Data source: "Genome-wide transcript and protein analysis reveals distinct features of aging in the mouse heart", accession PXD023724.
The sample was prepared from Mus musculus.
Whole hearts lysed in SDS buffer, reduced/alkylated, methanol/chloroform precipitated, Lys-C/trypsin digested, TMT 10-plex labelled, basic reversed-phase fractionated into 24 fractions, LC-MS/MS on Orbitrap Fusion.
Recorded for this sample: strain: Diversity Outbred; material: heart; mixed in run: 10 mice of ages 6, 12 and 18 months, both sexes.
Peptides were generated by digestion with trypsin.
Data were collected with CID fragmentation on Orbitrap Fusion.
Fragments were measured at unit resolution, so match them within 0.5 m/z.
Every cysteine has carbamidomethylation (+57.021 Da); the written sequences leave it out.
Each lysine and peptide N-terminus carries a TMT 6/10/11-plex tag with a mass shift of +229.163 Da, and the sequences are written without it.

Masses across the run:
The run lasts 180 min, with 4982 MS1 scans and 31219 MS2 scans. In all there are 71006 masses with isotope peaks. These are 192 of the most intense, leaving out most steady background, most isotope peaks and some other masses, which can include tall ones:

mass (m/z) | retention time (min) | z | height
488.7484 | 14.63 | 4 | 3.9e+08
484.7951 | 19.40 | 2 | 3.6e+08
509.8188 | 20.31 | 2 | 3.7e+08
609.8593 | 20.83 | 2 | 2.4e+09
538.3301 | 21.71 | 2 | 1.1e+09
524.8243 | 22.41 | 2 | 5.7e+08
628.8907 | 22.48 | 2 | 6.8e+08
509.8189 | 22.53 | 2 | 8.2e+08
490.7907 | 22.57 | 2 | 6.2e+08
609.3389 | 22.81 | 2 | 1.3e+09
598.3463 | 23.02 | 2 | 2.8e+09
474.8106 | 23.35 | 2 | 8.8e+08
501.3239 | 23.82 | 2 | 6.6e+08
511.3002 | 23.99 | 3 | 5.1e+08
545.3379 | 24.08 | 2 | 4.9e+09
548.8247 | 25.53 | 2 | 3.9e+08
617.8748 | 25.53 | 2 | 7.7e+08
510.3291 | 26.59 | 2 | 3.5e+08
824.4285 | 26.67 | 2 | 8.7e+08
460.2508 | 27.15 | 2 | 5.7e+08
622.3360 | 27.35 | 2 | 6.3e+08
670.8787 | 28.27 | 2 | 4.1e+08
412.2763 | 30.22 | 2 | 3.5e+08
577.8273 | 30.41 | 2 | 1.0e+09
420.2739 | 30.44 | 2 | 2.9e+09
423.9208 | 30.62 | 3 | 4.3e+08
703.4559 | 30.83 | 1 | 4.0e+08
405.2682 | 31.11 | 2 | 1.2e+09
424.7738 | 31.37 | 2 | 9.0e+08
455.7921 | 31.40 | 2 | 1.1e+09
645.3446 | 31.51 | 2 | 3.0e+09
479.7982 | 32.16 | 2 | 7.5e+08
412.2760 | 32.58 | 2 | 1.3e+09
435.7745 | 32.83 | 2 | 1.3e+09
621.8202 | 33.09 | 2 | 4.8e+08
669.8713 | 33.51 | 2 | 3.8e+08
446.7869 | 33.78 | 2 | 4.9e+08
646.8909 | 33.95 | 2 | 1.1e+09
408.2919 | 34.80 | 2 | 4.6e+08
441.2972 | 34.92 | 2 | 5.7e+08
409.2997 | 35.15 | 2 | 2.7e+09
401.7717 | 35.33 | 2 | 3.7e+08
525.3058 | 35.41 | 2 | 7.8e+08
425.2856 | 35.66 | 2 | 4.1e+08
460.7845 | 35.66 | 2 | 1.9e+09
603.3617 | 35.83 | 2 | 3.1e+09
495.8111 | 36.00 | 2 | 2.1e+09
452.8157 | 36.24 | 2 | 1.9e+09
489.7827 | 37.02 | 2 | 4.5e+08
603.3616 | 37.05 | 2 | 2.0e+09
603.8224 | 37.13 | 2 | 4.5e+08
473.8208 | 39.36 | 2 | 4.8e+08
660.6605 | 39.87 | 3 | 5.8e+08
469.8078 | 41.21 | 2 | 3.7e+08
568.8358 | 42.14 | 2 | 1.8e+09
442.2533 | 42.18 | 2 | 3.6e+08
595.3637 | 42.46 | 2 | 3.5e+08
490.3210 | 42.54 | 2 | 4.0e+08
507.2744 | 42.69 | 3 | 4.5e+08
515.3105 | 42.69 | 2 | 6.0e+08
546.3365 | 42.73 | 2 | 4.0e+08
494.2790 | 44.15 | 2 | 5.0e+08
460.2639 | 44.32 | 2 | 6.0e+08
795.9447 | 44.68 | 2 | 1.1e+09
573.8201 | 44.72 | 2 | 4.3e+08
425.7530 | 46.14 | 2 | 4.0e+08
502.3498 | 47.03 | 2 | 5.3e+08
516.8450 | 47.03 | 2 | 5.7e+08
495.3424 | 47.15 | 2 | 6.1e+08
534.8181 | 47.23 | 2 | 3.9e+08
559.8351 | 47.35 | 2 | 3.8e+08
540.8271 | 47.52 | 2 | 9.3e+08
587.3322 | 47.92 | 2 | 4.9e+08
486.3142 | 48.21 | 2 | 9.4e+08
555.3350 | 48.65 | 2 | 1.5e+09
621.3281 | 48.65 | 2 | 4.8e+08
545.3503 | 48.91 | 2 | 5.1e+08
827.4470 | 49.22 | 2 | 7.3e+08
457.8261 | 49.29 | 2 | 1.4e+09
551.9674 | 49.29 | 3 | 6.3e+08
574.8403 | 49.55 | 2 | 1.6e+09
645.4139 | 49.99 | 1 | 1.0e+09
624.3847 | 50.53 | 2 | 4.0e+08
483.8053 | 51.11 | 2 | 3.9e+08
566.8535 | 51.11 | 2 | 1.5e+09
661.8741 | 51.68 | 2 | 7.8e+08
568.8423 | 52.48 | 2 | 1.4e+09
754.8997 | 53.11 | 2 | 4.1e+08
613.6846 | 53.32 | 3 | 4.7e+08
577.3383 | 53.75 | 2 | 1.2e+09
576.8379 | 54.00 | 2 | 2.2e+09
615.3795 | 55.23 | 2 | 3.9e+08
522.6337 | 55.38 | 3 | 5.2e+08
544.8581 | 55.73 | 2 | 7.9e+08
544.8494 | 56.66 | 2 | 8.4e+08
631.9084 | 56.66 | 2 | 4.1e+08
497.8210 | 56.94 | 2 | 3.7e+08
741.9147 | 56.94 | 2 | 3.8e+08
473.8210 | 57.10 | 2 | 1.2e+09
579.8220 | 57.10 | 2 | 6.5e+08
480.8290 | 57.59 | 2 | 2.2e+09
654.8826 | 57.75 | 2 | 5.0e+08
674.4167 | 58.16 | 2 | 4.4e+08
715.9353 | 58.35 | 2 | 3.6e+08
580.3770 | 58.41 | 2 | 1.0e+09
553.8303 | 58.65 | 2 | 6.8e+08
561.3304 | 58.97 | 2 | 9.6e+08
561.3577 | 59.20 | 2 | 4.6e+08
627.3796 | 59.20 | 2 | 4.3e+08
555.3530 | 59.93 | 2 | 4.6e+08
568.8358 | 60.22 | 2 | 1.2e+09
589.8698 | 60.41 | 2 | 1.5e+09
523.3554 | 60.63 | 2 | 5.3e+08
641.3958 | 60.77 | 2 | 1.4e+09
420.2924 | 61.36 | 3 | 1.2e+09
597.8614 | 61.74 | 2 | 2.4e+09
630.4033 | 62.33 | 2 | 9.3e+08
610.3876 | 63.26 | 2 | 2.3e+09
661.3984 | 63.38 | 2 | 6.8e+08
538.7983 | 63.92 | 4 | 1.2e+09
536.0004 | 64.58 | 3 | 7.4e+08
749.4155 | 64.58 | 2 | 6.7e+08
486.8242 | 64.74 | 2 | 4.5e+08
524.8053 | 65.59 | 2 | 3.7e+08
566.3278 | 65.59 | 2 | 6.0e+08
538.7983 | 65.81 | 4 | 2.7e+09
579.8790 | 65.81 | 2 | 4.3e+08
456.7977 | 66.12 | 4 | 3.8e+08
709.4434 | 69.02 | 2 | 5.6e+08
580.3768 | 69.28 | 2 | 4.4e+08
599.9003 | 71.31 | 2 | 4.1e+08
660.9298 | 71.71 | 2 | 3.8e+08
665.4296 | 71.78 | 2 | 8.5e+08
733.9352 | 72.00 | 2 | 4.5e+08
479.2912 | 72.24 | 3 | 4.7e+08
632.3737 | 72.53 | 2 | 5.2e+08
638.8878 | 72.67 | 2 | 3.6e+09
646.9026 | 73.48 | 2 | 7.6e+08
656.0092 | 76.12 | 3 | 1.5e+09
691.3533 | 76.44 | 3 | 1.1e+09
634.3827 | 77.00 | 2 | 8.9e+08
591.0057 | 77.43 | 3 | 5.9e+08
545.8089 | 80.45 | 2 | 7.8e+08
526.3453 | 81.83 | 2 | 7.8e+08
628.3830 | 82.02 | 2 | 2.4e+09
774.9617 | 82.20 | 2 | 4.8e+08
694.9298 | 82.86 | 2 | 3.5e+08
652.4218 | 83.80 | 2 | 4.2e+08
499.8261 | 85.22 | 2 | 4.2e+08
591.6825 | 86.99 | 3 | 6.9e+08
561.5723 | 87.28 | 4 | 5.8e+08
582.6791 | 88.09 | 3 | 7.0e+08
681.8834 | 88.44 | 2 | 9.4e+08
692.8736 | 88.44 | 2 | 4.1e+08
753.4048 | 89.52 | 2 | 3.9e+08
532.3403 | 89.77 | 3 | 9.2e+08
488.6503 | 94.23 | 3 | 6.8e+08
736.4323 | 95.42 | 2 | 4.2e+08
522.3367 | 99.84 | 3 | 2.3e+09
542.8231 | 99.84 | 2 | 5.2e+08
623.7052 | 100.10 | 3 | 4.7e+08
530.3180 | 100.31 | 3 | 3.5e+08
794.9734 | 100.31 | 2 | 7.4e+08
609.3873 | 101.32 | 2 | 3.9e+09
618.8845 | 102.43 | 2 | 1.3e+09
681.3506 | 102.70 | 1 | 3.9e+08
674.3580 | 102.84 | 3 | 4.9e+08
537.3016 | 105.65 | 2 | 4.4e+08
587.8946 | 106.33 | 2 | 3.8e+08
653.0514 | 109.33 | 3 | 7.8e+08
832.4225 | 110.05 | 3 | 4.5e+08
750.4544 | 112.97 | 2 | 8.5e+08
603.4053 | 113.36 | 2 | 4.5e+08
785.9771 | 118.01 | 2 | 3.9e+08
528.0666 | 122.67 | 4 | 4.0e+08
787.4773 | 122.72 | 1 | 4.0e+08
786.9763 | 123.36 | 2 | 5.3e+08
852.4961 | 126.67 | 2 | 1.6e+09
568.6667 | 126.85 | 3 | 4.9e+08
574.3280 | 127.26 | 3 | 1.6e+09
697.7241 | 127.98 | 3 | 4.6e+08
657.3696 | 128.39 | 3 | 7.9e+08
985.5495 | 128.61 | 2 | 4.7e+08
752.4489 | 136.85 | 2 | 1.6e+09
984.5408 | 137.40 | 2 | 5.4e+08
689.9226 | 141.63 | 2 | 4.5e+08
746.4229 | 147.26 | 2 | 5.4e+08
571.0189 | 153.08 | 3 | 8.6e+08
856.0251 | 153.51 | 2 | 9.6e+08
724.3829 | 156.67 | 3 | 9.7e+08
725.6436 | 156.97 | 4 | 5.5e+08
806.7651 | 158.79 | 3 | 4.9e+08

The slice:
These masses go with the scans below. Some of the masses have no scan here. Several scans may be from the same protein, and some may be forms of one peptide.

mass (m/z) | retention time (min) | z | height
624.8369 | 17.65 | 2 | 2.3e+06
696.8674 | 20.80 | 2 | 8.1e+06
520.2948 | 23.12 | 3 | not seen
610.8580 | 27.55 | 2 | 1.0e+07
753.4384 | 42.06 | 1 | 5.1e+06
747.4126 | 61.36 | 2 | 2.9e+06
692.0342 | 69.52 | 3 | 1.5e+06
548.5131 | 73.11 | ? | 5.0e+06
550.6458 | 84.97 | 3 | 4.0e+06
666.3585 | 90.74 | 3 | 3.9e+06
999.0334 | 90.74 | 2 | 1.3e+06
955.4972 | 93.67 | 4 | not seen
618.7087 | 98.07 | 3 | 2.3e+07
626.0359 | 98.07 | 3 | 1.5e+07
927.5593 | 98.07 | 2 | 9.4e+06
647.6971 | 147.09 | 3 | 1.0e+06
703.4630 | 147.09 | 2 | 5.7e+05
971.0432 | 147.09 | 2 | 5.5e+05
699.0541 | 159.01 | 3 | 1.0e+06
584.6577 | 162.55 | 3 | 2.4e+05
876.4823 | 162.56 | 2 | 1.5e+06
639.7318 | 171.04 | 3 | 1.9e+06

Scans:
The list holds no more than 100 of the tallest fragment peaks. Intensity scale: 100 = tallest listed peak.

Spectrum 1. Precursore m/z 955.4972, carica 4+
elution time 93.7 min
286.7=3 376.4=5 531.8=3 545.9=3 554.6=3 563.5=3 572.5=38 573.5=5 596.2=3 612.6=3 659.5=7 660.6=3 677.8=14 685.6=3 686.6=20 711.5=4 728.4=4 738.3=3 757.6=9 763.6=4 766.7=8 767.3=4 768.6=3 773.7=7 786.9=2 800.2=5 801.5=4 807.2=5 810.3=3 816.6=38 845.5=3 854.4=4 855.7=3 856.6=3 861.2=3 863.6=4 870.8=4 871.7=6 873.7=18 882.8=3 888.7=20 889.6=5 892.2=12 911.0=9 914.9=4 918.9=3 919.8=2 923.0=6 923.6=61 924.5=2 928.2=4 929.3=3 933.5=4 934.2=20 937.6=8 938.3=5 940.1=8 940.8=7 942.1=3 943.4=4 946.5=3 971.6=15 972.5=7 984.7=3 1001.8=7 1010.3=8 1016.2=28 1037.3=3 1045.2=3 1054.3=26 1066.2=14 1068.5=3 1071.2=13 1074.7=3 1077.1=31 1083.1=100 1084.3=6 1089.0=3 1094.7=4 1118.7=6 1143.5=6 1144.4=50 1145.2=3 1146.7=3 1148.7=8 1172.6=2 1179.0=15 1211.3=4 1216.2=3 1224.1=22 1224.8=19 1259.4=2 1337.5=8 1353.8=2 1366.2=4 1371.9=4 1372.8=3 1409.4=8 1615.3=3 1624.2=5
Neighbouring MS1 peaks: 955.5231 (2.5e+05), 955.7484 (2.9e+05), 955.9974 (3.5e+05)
Interpretation: LYLGHN(+0.98)YVTAIRNQQEGVCPEGSIDNSPVK selected as M+1
Conf.: 85%
Protein: Serotransferrin (Tf, Q921I1)
Fragment annotation: y1+ at 376.4, y3+ at 572.5, y3+ M+1 at 573.5, y4+ at 659.5, y4+ M+1 at 660.6, y11++ at 686.6, b12++ or b19+++ at 816.6, b13++ at 873.7, y6+ at 888.7, y6+ M+1 at 889.6, b21+++ at 892.2, b22+++ at 911.0, b14++ at 937.6, b23+++ at 940.1, b25+++ at 1016.2, b26+++ at 1054.3, b16++ at 1066.2, b27-H2O+++ at 1077.1, b27+++ at 1083.1, b18++ at 1144.4, b19++ at 1224.1, b21++ at 1337.5, y11-H2O+ at 1353.8, b23++ at 1409.4

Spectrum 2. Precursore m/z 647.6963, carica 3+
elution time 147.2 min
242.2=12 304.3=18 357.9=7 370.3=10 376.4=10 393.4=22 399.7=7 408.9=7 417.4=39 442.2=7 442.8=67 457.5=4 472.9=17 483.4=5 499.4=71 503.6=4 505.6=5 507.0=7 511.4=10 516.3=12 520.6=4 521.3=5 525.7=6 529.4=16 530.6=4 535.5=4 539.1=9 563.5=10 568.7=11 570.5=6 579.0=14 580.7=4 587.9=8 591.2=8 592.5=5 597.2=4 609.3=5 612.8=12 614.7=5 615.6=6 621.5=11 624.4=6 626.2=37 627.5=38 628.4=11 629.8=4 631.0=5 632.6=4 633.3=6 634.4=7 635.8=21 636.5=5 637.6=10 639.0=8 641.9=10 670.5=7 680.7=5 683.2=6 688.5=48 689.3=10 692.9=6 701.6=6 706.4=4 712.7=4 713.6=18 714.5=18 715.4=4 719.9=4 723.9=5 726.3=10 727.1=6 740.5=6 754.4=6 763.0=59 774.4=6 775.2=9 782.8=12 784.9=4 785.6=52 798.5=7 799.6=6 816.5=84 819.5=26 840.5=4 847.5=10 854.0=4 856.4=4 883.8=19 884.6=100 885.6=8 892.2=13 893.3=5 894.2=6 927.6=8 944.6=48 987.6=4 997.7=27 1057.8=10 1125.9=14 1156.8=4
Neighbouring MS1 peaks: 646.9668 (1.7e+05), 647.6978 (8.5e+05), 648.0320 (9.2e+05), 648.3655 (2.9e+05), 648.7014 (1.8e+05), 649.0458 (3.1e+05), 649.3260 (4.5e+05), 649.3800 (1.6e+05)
Interpretation: NLWAAVLQQN(+0.98)GVLER
Conf.: 95%
Protein: Peroxisomal acyl-coenzyme A oxidase 3 (Acox3, Q9EPL9)
Fragment annotation: y2+ at 304.3, b5++ at 393.4, y7++ at 408.9, y3+ at 417.4, b6++ at 442.8, b2+ at 457.5, y8++ at 472.9, b7++ at 499.4, y4+ at 516.3, y9++ at 529.4, b8++ at 563.5, y10++ at 579.0, a3+ at 615.6, b9++ at 627.5, y6+ at 688.5, b11++ at 713.6, b4+ at 714.5, b4+ M+1 at 715.4, b12++ at 763.0, b5+ at 785.6, y7+ at 816.5, b13++ at 819.5, b6+ at 884.6, b6+ M+1 at 885.6, y8+ at 944.6, b7+ at 997.7, y9+ at 1057.8, b8+ at 1125.9, y10+ at 1156.8

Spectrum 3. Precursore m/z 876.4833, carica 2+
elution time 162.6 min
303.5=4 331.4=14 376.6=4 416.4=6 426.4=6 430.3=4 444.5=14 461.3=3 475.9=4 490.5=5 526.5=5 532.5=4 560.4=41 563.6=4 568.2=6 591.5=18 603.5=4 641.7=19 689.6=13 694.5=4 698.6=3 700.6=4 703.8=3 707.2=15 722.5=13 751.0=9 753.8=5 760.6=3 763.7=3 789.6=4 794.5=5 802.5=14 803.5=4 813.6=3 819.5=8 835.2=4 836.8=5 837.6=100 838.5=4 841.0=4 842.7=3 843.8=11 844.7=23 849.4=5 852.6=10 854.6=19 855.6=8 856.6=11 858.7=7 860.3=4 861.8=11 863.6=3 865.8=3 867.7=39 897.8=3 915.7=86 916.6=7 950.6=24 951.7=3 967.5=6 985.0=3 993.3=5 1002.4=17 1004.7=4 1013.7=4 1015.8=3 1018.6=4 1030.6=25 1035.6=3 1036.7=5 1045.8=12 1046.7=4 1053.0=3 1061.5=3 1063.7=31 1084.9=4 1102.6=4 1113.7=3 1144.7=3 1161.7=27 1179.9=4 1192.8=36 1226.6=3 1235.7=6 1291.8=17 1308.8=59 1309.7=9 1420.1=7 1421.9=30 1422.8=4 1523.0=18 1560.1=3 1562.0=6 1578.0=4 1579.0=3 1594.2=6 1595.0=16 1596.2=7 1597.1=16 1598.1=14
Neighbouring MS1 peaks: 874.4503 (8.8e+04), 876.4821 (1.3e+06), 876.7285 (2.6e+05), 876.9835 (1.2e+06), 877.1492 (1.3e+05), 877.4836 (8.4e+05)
Interpretation: TIFMDLIEVQSAR
Conf.: 99%
Protein: Peroxisomal acyl-coenzyme A oxidase 3 (Acox3, Q9EPL9)
Fragment annotation: a1+ at 303.5, b1+ at 331.4, a2+ at 416.4, b2-H2O+ at 426.4, b2+ at 444.5, y4+ at 461.3, y5+ at 560.4, a3+ at 563.6, b3+ at 591.5, y6+ at 689.6, a4+ at 694.5, b4+ at 722.5, y7+ at 802.5, y7+ M+1 at 803.5, b5-H2O+ at 819.5, b5+ at 837.6, b5+ M+1 at 838.5, parent-H2O++ at 867.7, y8+ at 915.7, y8+ M+1 at 916.6, b6+ at 950.6, b6+ M+1 at 951.7, y9-NH3+ at 1013.7, y9+ at 1030.6, b7-H2O+ at 1045.8, b7-H2O+ M+1 at 1046.7, b7+ at 1063.7, y10-NH3+ at 1144.7, y10+ at 1161.7, b8+ at 1192.8, b9+ at 1291.8, y11+ at 1308.8, y11+ M+1 at 1309.7, y12+ at 1421.9, y12+ M+1 at 1422.8, b12+ at 1578.0, b12+ M+1 at 1579.0

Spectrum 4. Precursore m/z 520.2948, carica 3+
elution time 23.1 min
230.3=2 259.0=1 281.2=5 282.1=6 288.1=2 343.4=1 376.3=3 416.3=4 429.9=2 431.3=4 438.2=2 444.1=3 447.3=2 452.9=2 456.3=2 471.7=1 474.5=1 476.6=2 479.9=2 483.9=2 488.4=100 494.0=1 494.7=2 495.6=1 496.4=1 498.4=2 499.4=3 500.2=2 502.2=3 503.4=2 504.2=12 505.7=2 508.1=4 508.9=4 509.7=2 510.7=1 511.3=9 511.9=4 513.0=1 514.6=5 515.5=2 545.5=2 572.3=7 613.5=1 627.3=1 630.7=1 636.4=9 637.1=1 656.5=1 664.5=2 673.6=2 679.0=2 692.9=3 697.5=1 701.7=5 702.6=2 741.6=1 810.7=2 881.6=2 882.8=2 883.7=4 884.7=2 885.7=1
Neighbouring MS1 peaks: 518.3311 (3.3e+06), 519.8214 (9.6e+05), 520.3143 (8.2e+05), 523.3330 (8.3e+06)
Interpretation: RMLQQQEQLR
Conf.: 99%
Protein: Pericentriolar material 1 protein (Pcm1, Q9R0L6)
Fragment annotation: y3+ at 416.3, b6++ at 508.1, b7++ at 572.3, b8++ at 636.4, b9++ at 692.9

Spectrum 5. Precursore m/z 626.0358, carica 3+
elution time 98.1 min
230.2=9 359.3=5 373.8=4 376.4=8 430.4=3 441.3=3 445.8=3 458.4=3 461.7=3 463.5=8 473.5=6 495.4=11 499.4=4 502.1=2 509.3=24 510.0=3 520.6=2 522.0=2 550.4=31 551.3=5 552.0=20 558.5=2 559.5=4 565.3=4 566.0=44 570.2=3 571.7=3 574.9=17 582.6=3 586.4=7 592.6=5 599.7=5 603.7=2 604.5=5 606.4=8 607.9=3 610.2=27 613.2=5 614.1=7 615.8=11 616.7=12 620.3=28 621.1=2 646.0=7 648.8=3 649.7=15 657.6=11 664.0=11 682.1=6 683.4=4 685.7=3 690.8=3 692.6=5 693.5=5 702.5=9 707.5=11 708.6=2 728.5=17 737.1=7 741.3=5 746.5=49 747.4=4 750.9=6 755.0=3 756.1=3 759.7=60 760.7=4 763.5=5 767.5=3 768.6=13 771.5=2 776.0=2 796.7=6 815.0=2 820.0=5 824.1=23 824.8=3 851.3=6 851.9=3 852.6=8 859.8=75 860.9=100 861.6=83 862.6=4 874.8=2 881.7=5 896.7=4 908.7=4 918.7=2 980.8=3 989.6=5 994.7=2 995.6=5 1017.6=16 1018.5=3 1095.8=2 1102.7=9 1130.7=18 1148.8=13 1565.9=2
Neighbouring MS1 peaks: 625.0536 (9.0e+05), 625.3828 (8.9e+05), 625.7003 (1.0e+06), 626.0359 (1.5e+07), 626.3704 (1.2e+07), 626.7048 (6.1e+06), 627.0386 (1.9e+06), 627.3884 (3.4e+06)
Interpretation: unassigned

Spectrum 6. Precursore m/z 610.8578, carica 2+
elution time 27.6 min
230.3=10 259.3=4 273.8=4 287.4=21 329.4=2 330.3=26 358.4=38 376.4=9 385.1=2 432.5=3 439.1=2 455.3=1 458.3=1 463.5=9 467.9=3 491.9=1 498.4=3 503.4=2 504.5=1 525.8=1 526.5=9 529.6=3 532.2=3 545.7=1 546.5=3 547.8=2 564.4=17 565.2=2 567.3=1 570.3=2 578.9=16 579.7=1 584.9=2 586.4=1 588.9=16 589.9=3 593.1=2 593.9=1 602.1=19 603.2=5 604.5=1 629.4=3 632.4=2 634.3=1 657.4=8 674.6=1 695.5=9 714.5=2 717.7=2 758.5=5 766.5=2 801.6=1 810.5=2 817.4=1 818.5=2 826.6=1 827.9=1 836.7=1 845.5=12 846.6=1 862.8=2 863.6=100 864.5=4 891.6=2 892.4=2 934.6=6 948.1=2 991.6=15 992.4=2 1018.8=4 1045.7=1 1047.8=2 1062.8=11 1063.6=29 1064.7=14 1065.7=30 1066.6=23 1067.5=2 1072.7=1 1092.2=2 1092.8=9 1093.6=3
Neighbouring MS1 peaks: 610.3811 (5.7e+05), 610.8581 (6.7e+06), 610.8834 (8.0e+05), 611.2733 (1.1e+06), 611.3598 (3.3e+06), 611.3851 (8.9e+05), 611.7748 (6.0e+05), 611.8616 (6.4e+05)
Interpretation: GAPAMTSK
Conf.: 99%
Protein: Nascent polypeptide-associated complex subunit alpha, muscle-specific form (Naca, P70670)
Fragment annotation: a1+ at 259.3, b1+ at 287.4, a2+ at 330.3, b2+ at 358.4, y1+ at 376.4, y6++ at 432.5, y2+ at 463.5, y7++ at 467.9, a4+ at 498.4, b4+ at 526.5, y3-H2O+ at 546.5, y3+ at 564.4, parent-H2O++ at 602.1, a5+ at 629.4, b5+ at 657.4, y4+ at 695.5, b6+ at 758.5, y5+ at 766.5, b7+ at 845.5, y6+ at 863.6, y6+ M+1 at 864.5, y7+ at 934.6

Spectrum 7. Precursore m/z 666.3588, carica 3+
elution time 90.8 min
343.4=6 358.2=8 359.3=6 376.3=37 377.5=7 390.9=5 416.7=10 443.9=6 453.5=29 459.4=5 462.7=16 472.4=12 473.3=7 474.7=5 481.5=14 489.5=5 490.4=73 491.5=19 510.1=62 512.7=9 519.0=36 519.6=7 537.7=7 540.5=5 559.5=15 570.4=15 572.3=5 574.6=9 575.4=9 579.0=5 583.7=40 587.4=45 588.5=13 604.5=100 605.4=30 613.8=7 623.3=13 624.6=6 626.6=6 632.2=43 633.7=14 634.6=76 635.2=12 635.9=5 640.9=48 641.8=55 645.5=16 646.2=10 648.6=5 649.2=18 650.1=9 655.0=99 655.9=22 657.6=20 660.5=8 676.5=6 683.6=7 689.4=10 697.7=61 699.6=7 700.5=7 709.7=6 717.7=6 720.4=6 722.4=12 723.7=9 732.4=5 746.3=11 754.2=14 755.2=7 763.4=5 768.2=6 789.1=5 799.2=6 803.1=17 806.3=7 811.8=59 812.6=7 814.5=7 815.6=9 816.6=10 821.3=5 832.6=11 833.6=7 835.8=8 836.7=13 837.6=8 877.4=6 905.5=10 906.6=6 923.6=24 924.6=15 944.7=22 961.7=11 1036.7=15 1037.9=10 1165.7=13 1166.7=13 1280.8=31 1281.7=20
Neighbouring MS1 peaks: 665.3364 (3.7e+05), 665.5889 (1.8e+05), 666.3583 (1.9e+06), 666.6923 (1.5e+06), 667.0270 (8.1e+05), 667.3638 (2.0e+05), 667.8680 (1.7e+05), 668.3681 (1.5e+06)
Interpretation: ELSYNSLEDLNNK
Conf.: 99%
Protein: Complement C5 (C5, P06684)
Fragment annotation: y1+ at 376.3, b6-H2O++ at 453.5, b6++ at 462.7, b2+ or y2-H2O+ at 472.4, y6++ at 481.5, y2+ at 490.4, y2+ M+1 at 491.5, b7-H2O++ at 510.1, b7++ at 519.0, b3+ at 559.5, b8-H2O++ at 574.6, b8++ at 583.7, y3+ at 604.5, y3+ M+1 at 605.4, b9-H2O++ at 632.2, b9++ at 640.9, parent-H2O+++ at 660.5, b10++ at 697.7, y4-H2O+ at 699.6, y4-NH3+ at 700.5, y4+ at 717.7, b4+ at 722.4, b12++ at 811.8, y5-H2O+ at 814.5, y5-NH3+ at 815.6, y5+ at 832.6, y5+ M+1 at 833.6, b5+ at 836.7, b5+ M+1 at 837.6, b6-H2O+ at 905.5, b6-H2O+ M+1 at 906.6, b6+ at 923.6, b6+ M+1 at 924.6, y6+ at 961.7, b7+ at 1036.7, b7+ M+1 at 1037.9, b8+ at 1165.7, b9+ at 1280.8, b9+ M+1 at 1281.7

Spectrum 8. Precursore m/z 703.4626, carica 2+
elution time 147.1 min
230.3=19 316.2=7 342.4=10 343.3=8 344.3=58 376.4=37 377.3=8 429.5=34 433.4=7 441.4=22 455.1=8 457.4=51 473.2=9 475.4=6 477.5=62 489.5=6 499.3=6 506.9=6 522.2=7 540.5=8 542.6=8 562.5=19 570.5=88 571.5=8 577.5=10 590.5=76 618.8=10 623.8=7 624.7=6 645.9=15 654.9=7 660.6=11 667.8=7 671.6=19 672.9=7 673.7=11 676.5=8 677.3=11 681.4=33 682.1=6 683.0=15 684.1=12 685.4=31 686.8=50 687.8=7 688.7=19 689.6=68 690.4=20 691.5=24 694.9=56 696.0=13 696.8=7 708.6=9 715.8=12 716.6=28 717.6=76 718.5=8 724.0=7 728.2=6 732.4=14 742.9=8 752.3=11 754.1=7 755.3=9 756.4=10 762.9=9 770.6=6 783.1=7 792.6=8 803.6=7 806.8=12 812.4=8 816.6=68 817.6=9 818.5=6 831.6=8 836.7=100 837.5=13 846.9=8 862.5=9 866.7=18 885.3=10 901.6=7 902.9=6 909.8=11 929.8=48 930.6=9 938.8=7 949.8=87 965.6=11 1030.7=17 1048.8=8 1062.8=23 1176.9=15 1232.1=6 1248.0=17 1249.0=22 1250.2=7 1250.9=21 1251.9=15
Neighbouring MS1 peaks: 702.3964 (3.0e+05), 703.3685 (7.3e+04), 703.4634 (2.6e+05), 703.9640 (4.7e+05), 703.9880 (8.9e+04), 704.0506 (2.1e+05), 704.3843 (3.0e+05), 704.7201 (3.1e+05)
Interpretation: NILFVITK
Conf.: 99%
Protein: Nascent polypeptide-associated complex subunit alpha, muscle-specific form (Naca, P70670)
Fragment annotation: a1+ at 316.2, b1+ at 344.3, y1+ at 376.4, y1+ M+1 at 377.3, a2+ at 429.5, b2+ at 457.4, y6++ at 475.4, y2+ at 477.5, a3+ at 542.6, b3+ at 570.5, b3+ M+1 at 571.5, y3+ at 590.5, y4-H2O+ at 671.6, y4+ at 689.6, y4+ M+1 at 690.4, parent-H2O++ at 694.9, b4+ at 717.6, b4+ M+1 at 718.5, b5+ at 816.6, b5+ M+1 at 817.6, y5+ at 836.7, y5+ M+1 at 837.5, b6+ at 929.8, y6+ at 949.8, b7+ at 1030.7, y7+ at 1062.8

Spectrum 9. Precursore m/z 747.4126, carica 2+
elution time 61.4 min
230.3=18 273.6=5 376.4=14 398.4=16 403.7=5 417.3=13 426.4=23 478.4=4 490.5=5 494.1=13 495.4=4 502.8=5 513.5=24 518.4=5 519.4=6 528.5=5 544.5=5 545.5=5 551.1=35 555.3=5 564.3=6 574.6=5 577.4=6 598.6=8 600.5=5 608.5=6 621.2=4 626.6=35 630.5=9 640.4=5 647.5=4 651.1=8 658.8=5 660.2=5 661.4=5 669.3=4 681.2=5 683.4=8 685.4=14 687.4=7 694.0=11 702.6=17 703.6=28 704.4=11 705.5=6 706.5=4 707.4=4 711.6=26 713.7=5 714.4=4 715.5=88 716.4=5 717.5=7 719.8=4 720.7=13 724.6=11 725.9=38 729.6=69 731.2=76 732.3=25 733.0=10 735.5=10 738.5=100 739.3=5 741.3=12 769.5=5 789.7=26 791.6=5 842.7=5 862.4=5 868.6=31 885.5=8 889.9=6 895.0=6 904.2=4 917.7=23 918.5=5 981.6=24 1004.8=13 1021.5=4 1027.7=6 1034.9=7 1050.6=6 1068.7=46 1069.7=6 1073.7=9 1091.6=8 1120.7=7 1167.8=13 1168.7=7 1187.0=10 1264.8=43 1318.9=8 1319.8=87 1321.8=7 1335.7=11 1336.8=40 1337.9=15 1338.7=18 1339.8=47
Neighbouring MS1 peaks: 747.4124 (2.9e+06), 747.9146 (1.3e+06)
Interpretation: PVSIYQSSIDR
Conf.: 99%
Protein: Sorbin and SH3 domain-containing protein 2 (Sorbs2, Q3UTJ2)
Fragment annotation: a2+ at 398.4, b2+ at 426.4, y4+ at 490.5, b3-H2O+ at 495.4, b3+ at 513.5, y5+ at 577.4, a4+ at 598.6, b4-H2O+ at 608.5, b4+ at 626.6, y6-H2O+ at 687.4, parent-H2O++ at 738.5, b5+ at 789.7, y7+ at 868.6, b6+ at 917.7, b6+ M+1 at 918.5, y8+ at 981.6, b7+ at 1004.8, y9-H2O+ at 1050.6, y9+ at 1068.7, y9+ M+1 at 1069.7, b8-H2O+ at 1073.7, b8+ at 1091.6, y10+ at 1167.8, y10+ M+1 at 1168.7, b10+ at 1319.8

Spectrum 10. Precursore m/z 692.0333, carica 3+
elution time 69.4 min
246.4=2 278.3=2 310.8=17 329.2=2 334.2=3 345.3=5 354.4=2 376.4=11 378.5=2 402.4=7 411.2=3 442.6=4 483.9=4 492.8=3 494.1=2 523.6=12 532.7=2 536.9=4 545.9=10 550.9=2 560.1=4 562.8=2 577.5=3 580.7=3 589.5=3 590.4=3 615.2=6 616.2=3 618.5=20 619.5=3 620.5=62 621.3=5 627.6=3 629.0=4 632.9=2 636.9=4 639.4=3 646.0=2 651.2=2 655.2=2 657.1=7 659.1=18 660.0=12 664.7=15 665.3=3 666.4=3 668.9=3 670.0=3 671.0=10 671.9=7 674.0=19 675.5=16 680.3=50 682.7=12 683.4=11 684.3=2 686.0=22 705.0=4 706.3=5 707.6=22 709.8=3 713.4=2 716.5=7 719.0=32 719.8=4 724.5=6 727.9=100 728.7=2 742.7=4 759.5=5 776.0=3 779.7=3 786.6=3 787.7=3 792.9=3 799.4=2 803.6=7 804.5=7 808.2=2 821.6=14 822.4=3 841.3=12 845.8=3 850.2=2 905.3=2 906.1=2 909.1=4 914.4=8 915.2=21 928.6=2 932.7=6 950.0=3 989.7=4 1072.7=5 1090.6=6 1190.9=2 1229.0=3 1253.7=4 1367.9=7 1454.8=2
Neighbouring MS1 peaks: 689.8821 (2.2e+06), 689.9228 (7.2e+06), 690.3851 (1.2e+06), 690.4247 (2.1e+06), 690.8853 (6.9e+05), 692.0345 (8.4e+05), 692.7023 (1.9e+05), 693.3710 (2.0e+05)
Interpretation: TGNITSEGTYNSPFK
Conf.: 99%
Protein: Peroxisomal acyl-coenzyme A oxidase 3 (Acox3, Q9EPL9)
Fragment annotation: y3++ at 310.8, y1+ at 376.4, y2+ at 523.6, b9++ at 545.9, b10-H2O++ at 618.5, y3+ at 620.5, y10-H2O++ at 671.0, b11-H2O++ at 675.5, y10++ at 680.3, y4+ at 707.6, b5+ at 716.5, b12-H2O++ at 719.0, b12++ at 727.9, b6-NH3+ at 786.6, y5+ at 821.6, y5+ M+1 at 822.4, b14-H2O++ at 841.3, b7+ at 932.7, b8+ at 989.7, b9-H2O+ at 1072.7, b9+ at 1090.6, b10+ at 1253.7, b11+ at 1367.9, b12+ at 1454.8

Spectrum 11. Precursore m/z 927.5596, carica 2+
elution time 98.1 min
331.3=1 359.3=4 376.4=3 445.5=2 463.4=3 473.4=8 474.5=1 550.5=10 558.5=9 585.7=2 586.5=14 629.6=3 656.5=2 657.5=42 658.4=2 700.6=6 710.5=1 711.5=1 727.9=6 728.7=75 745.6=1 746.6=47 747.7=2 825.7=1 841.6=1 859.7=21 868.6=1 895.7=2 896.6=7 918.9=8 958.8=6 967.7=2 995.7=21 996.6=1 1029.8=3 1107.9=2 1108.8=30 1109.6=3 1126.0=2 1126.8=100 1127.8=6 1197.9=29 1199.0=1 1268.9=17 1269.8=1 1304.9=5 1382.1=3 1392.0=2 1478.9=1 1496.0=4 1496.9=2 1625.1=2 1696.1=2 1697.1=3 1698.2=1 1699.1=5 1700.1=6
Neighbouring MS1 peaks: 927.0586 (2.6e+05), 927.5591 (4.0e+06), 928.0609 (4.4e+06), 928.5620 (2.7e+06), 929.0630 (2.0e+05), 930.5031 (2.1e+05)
Interpretation: ENLAAPAVLPVSSK
Conf.: 99%
Protein: Nascent polypeptide-associated complex subunit alpha, muscle-specific form (Naca, P70670)
Fragment annotation: a1+ at 331.3, y1+ at 376.4, y2+ at 463.4, b2+ at 473.4, b2+ M+1 at 474.5, y3+ at 550.5, a3+ at 558.5, b3+ at 586.5, a4+ at 629.6, b4+ at 657.5, b4+ M+1 at 658.4, a5+ at 700.6, b5-H2O+ at 710.5, b5-NH3+ at 711.5, b5+ at 728.7, y5+ at 746.6, y5+ M+1 at 747.7, y6+ at 859.7, b7+ at 896.6, parent-H2O++ at 918.9, y7+ at 958.8, a8+ at 967.7, b8+ at 995.7, b8+ M+1 at 996.6, y8+ at 1029.8, b9+ at 1108.8, b9+ M+1 at 1109.6, y9+ at 1126.8, y9+ M+1 at 1127.8, y10+ at 1197.9, y10+ M+1 at 1199.0, y11+ at 1268.9, y11+ M+1 at 1269.8, b11+ at 1304.9, y12+ at 1382.1, b12+ at 1392.0, y13+ at 1496.0, y13+ M+1 at 1496.9

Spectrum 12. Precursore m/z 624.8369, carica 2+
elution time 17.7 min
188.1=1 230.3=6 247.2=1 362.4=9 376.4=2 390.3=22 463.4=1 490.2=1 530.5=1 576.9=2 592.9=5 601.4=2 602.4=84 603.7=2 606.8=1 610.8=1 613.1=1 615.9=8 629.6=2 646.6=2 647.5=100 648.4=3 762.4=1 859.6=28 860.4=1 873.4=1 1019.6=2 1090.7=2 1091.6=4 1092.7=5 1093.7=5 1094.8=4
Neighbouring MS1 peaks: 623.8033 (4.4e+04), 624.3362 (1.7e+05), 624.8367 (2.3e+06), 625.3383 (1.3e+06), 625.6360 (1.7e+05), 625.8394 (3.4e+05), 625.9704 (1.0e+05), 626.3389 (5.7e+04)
Interpretation: CPDPSSK
Conf.: 99%
Protein: Nascent polypeptide-associated complex subunit alpha, muscle-specific form (Naca, P70670)
Fragment annotation: a1+ at 362.4, b1+ at 390.3, y2+ at 463.4, b3+ at 602.4, parent-H2O++ at 615.9, y4+ at 647.5, y4+ M+1 at 648.4, y6+ at 859.6, y6+ M+1 at 860.4

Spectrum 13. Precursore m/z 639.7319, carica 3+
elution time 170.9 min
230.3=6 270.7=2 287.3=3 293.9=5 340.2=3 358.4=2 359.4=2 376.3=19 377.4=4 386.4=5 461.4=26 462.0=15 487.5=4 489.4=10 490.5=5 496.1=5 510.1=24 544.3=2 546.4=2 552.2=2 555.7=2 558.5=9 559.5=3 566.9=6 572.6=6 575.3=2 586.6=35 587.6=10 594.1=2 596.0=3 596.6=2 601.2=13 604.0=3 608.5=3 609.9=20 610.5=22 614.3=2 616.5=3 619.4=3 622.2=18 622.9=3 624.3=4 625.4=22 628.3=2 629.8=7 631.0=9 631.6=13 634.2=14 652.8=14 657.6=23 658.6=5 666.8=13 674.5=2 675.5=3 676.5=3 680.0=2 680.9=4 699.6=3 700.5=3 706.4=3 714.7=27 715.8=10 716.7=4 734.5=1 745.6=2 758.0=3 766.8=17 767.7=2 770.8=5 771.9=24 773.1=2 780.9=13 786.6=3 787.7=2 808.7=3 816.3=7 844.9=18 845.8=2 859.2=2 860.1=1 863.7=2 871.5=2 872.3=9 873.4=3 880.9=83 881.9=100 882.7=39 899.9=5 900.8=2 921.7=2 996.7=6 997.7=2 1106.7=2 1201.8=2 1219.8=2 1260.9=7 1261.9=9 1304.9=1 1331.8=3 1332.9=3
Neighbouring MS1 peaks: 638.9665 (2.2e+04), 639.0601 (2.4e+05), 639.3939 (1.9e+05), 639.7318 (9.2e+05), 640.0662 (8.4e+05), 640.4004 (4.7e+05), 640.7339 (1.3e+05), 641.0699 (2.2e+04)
Interpretation: none found

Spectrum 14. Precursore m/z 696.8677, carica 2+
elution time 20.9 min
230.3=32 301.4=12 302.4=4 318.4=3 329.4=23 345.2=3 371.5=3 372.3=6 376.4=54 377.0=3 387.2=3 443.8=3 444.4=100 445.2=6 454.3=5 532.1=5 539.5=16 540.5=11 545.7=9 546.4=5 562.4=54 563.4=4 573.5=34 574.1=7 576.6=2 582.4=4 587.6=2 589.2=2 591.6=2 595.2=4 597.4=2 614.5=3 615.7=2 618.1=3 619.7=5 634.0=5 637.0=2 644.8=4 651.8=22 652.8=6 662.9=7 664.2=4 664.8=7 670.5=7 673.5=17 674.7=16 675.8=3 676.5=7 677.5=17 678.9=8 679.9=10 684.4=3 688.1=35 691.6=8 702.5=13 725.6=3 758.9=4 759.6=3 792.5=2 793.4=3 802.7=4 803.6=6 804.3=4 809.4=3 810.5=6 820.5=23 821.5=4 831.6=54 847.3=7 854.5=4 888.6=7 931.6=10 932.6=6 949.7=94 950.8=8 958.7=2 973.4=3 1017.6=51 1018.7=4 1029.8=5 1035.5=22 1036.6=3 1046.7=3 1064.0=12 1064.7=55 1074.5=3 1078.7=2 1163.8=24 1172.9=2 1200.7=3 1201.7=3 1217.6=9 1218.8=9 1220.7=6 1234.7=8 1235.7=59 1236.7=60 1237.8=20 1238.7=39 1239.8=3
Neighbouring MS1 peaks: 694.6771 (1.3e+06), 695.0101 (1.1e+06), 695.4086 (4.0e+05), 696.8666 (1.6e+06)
Interpretation: VDEEEGEK
Conf.: 99%
Protein: A-kinase anchor protein 12 (Akap12, Q9WTQ5)
Fragment annotation: a1+ at 301.4, b1+ at 329.4, y1+ at 376.4, b2+ at 444.4, y3+ at 562.4, y3+ M+1 at 563.4, b3+ at 573.5, y4-H2O+ at 673.5, b4-H2O+ at 684.4, parent-H2O++ at 688.1, y4+ at 691.6, b4+ at 702.5, y5+ at 820.5, y5+ M+1 at 821.5, b5+ at 831.6, b6+ at 888.6, y6-H2O+ at 931.6, y6+ at 949.7, y6+ M+1 at 950.8, b7+ at 1017.6, b7+ M+1 at 1018.7, y7-H2O+ at 1046.7, y7+ at 1064.7

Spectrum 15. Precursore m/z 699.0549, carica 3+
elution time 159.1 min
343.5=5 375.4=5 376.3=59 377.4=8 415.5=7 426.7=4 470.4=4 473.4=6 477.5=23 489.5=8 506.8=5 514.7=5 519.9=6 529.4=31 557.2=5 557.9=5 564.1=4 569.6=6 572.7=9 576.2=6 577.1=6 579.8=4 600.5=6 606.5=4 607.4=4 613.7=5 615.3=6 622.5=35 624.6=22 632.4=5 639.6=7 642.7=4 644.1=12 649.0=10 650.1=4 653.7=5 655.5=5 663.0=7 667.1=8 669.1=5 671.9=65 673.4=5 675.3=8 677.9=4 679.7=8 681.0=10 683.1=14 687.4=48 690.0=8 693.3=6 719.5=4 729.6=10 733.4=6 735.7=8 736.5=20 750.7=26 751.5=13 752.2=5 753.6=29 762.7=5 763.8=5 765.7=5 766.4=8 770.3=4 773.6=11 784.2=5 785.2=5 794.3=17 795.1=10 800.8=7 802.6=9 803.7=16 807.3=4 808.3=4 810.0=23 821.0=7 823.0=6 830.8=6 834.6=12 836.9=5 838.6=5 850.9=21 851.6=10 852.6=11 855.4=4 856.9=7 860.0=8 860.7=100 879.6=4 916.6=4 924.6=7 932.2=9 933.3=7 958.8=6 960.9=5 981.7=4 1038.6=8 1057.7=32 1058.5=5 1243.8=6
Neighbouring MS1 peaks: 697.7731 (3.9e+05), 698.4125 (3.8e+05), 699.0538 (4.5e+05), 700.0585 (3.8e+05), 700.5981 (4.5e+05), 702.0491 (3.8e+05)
Interpretation: IEGLDSNVWVEFTK
Conf.: 99%
Protein: Kynurenine--oxoglutarate transaminase 3 (Kyat3, Q71RI9)
Fragment annotation: b1+ at 343.5, y1+ at 376.3, y2+ at 477.5, b3+ or b8++ at 529.4, y3-H2O+ at 606.5, b9++ at 622.5, y3+ at 624.6, b10++ at 671.9, a5+ at 729.6, b11++ or y4-NH3+ at 736.5, y4+ at 753.6, y11++ at 784.2, y12-H2O++ at 803.7, b12++ at 810.0, y5-H2O+ at 834.6, y5+ at 852.6, b13++ at 860.7, y6+ at 1038.6, b8+ at 1057.7, b8+ M+1 at 1058.5, b9+ at 1243.8

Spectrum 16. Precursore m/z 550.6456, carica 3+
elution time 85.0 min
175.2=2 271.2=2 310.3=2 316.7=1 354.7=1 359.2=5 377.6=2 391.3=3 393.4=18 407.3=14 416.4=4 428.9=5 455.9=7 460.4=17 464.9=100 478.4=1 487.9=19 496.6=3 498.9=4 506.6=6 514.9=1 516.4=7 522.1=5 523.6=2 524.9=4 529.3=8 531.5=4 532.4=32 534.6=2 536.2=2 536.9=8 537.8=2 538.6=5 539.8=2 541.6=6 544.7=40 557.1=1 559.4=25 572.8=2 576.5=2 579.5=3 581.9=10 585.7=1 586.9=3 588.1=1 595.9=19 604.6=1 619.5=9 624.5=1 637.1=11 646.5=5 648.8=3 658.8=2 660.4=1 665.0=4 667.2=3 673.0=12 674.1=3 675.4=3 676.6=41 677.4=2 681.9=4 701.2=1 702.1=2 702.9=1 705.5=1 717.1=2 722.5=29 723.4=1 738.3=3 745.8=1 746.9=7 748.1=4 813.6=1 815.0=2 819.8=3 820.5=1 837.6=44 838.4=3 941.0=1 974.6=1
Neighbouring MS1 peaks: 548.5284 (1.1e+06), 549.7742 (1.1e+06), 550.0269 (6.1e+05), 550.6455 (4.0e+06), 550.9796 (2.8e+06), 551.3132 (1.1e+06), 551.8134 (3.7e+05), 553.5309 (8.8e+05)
Interpretation: LYLGHN(+0.98)YVTAIR
Conf.: 99%
Protein: Serotransferrin (Tf, Q921I1)
Fragment annotation: y3+ at 359.2, b5++ at 407.3, y4+ at 460.4, b6++ at 464.9, y8++ at 487.9, y9++ at 516.4, parent-H2O+++ at 544.7, y5+ at 559.4, b8++ at 595.9, b3+ at 619.5, b9++ at 646.5, b10-H2O++ at 673.0, b4+ at 676.6, b4+ M+1 at 677.4, b10++ at 681.9, y6+ at 722.5, y6+ M+1 at 723.4, y7+ at 837.6, y7+ M+1 at 838.4, y8+ at 974.6

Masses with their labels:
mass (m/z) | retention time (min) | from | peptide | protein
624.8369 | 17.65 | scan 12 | CPDPSSK | Naca
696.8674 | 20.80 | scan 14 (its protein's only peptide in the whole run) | VDEEEGEK | Akap12 (rests on one peptide)
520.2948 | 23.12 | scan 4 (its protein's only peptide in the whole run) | RMLQQQEQLR | Pcm1 (rests on one peptide)
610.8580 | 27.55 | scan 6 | GAPAMTSK | Naca
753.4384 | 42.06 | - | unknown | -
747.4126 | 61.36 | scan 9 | PVSIYQSSIDR | Sorbs2
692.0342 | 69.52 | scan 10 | TGNITSEGTYNSPFK | Acox3
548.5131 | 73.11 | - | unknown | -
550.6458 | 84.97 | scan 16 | LYLGHN(+0.98)YVTAIR | Tf
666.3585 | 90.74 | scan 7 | ELSYNSLEDLNNK | C5
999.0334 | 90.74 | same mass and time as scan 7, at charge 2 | ELSYNSLEDLNNK | C5
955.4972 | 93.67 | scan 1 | LYLGHN(+0.98)YVTAIRNQQEGVCPEGSIDNSPVK selected as M+1 | Tf
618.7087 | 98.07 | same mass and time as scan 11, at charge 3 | ENLAAPAVLPVSSK | Naca
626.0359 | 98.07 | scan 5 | unknown | -
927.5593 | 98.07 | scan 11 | ENLAAPAVLPVSSK | Naca
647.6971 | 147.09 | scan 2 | NLWAAVLQQN(+0.98)GVLER | Acox3
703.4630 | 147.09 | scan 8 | NILFVITK | Naca
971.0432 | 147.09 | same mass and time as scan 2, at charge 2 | NLWAAVLQQN(+0.98)GVLER | Acox3
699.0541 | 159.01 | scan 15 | IEGLDSNVWVEFTK | Kyat3
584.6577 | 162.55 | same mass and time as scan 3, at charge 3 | TIFMDLIEVQSAR | Acox3
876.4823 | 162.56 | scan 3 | TIFMDLIEVQSAR | Acox3
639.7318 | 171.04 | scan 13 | unknown | -

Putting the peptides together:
- Scans 1 and 16: 2 peptides of Serotransferrin (Tf, Q921I1). These scans cover residues 332-361 of its 697 residues.
- Scans 2, 3 and 10: 3 peptides of Peroxisomal acyl-coenzyme A oxidase 3 (Acox3, Q9EPL9). These scans cover residues 277-291, 372-384 and 665-679 of its 700 residues.
- Scans 6, 8, 11 and 12: 4 peptides of Nascent polypeptide-associated complex subunit alpha, muscle-specific form (Naca, P70670). These scans cover residues 910-917, 1633-1646, 1820-1826 and 2073-2080 of its 2187 residues.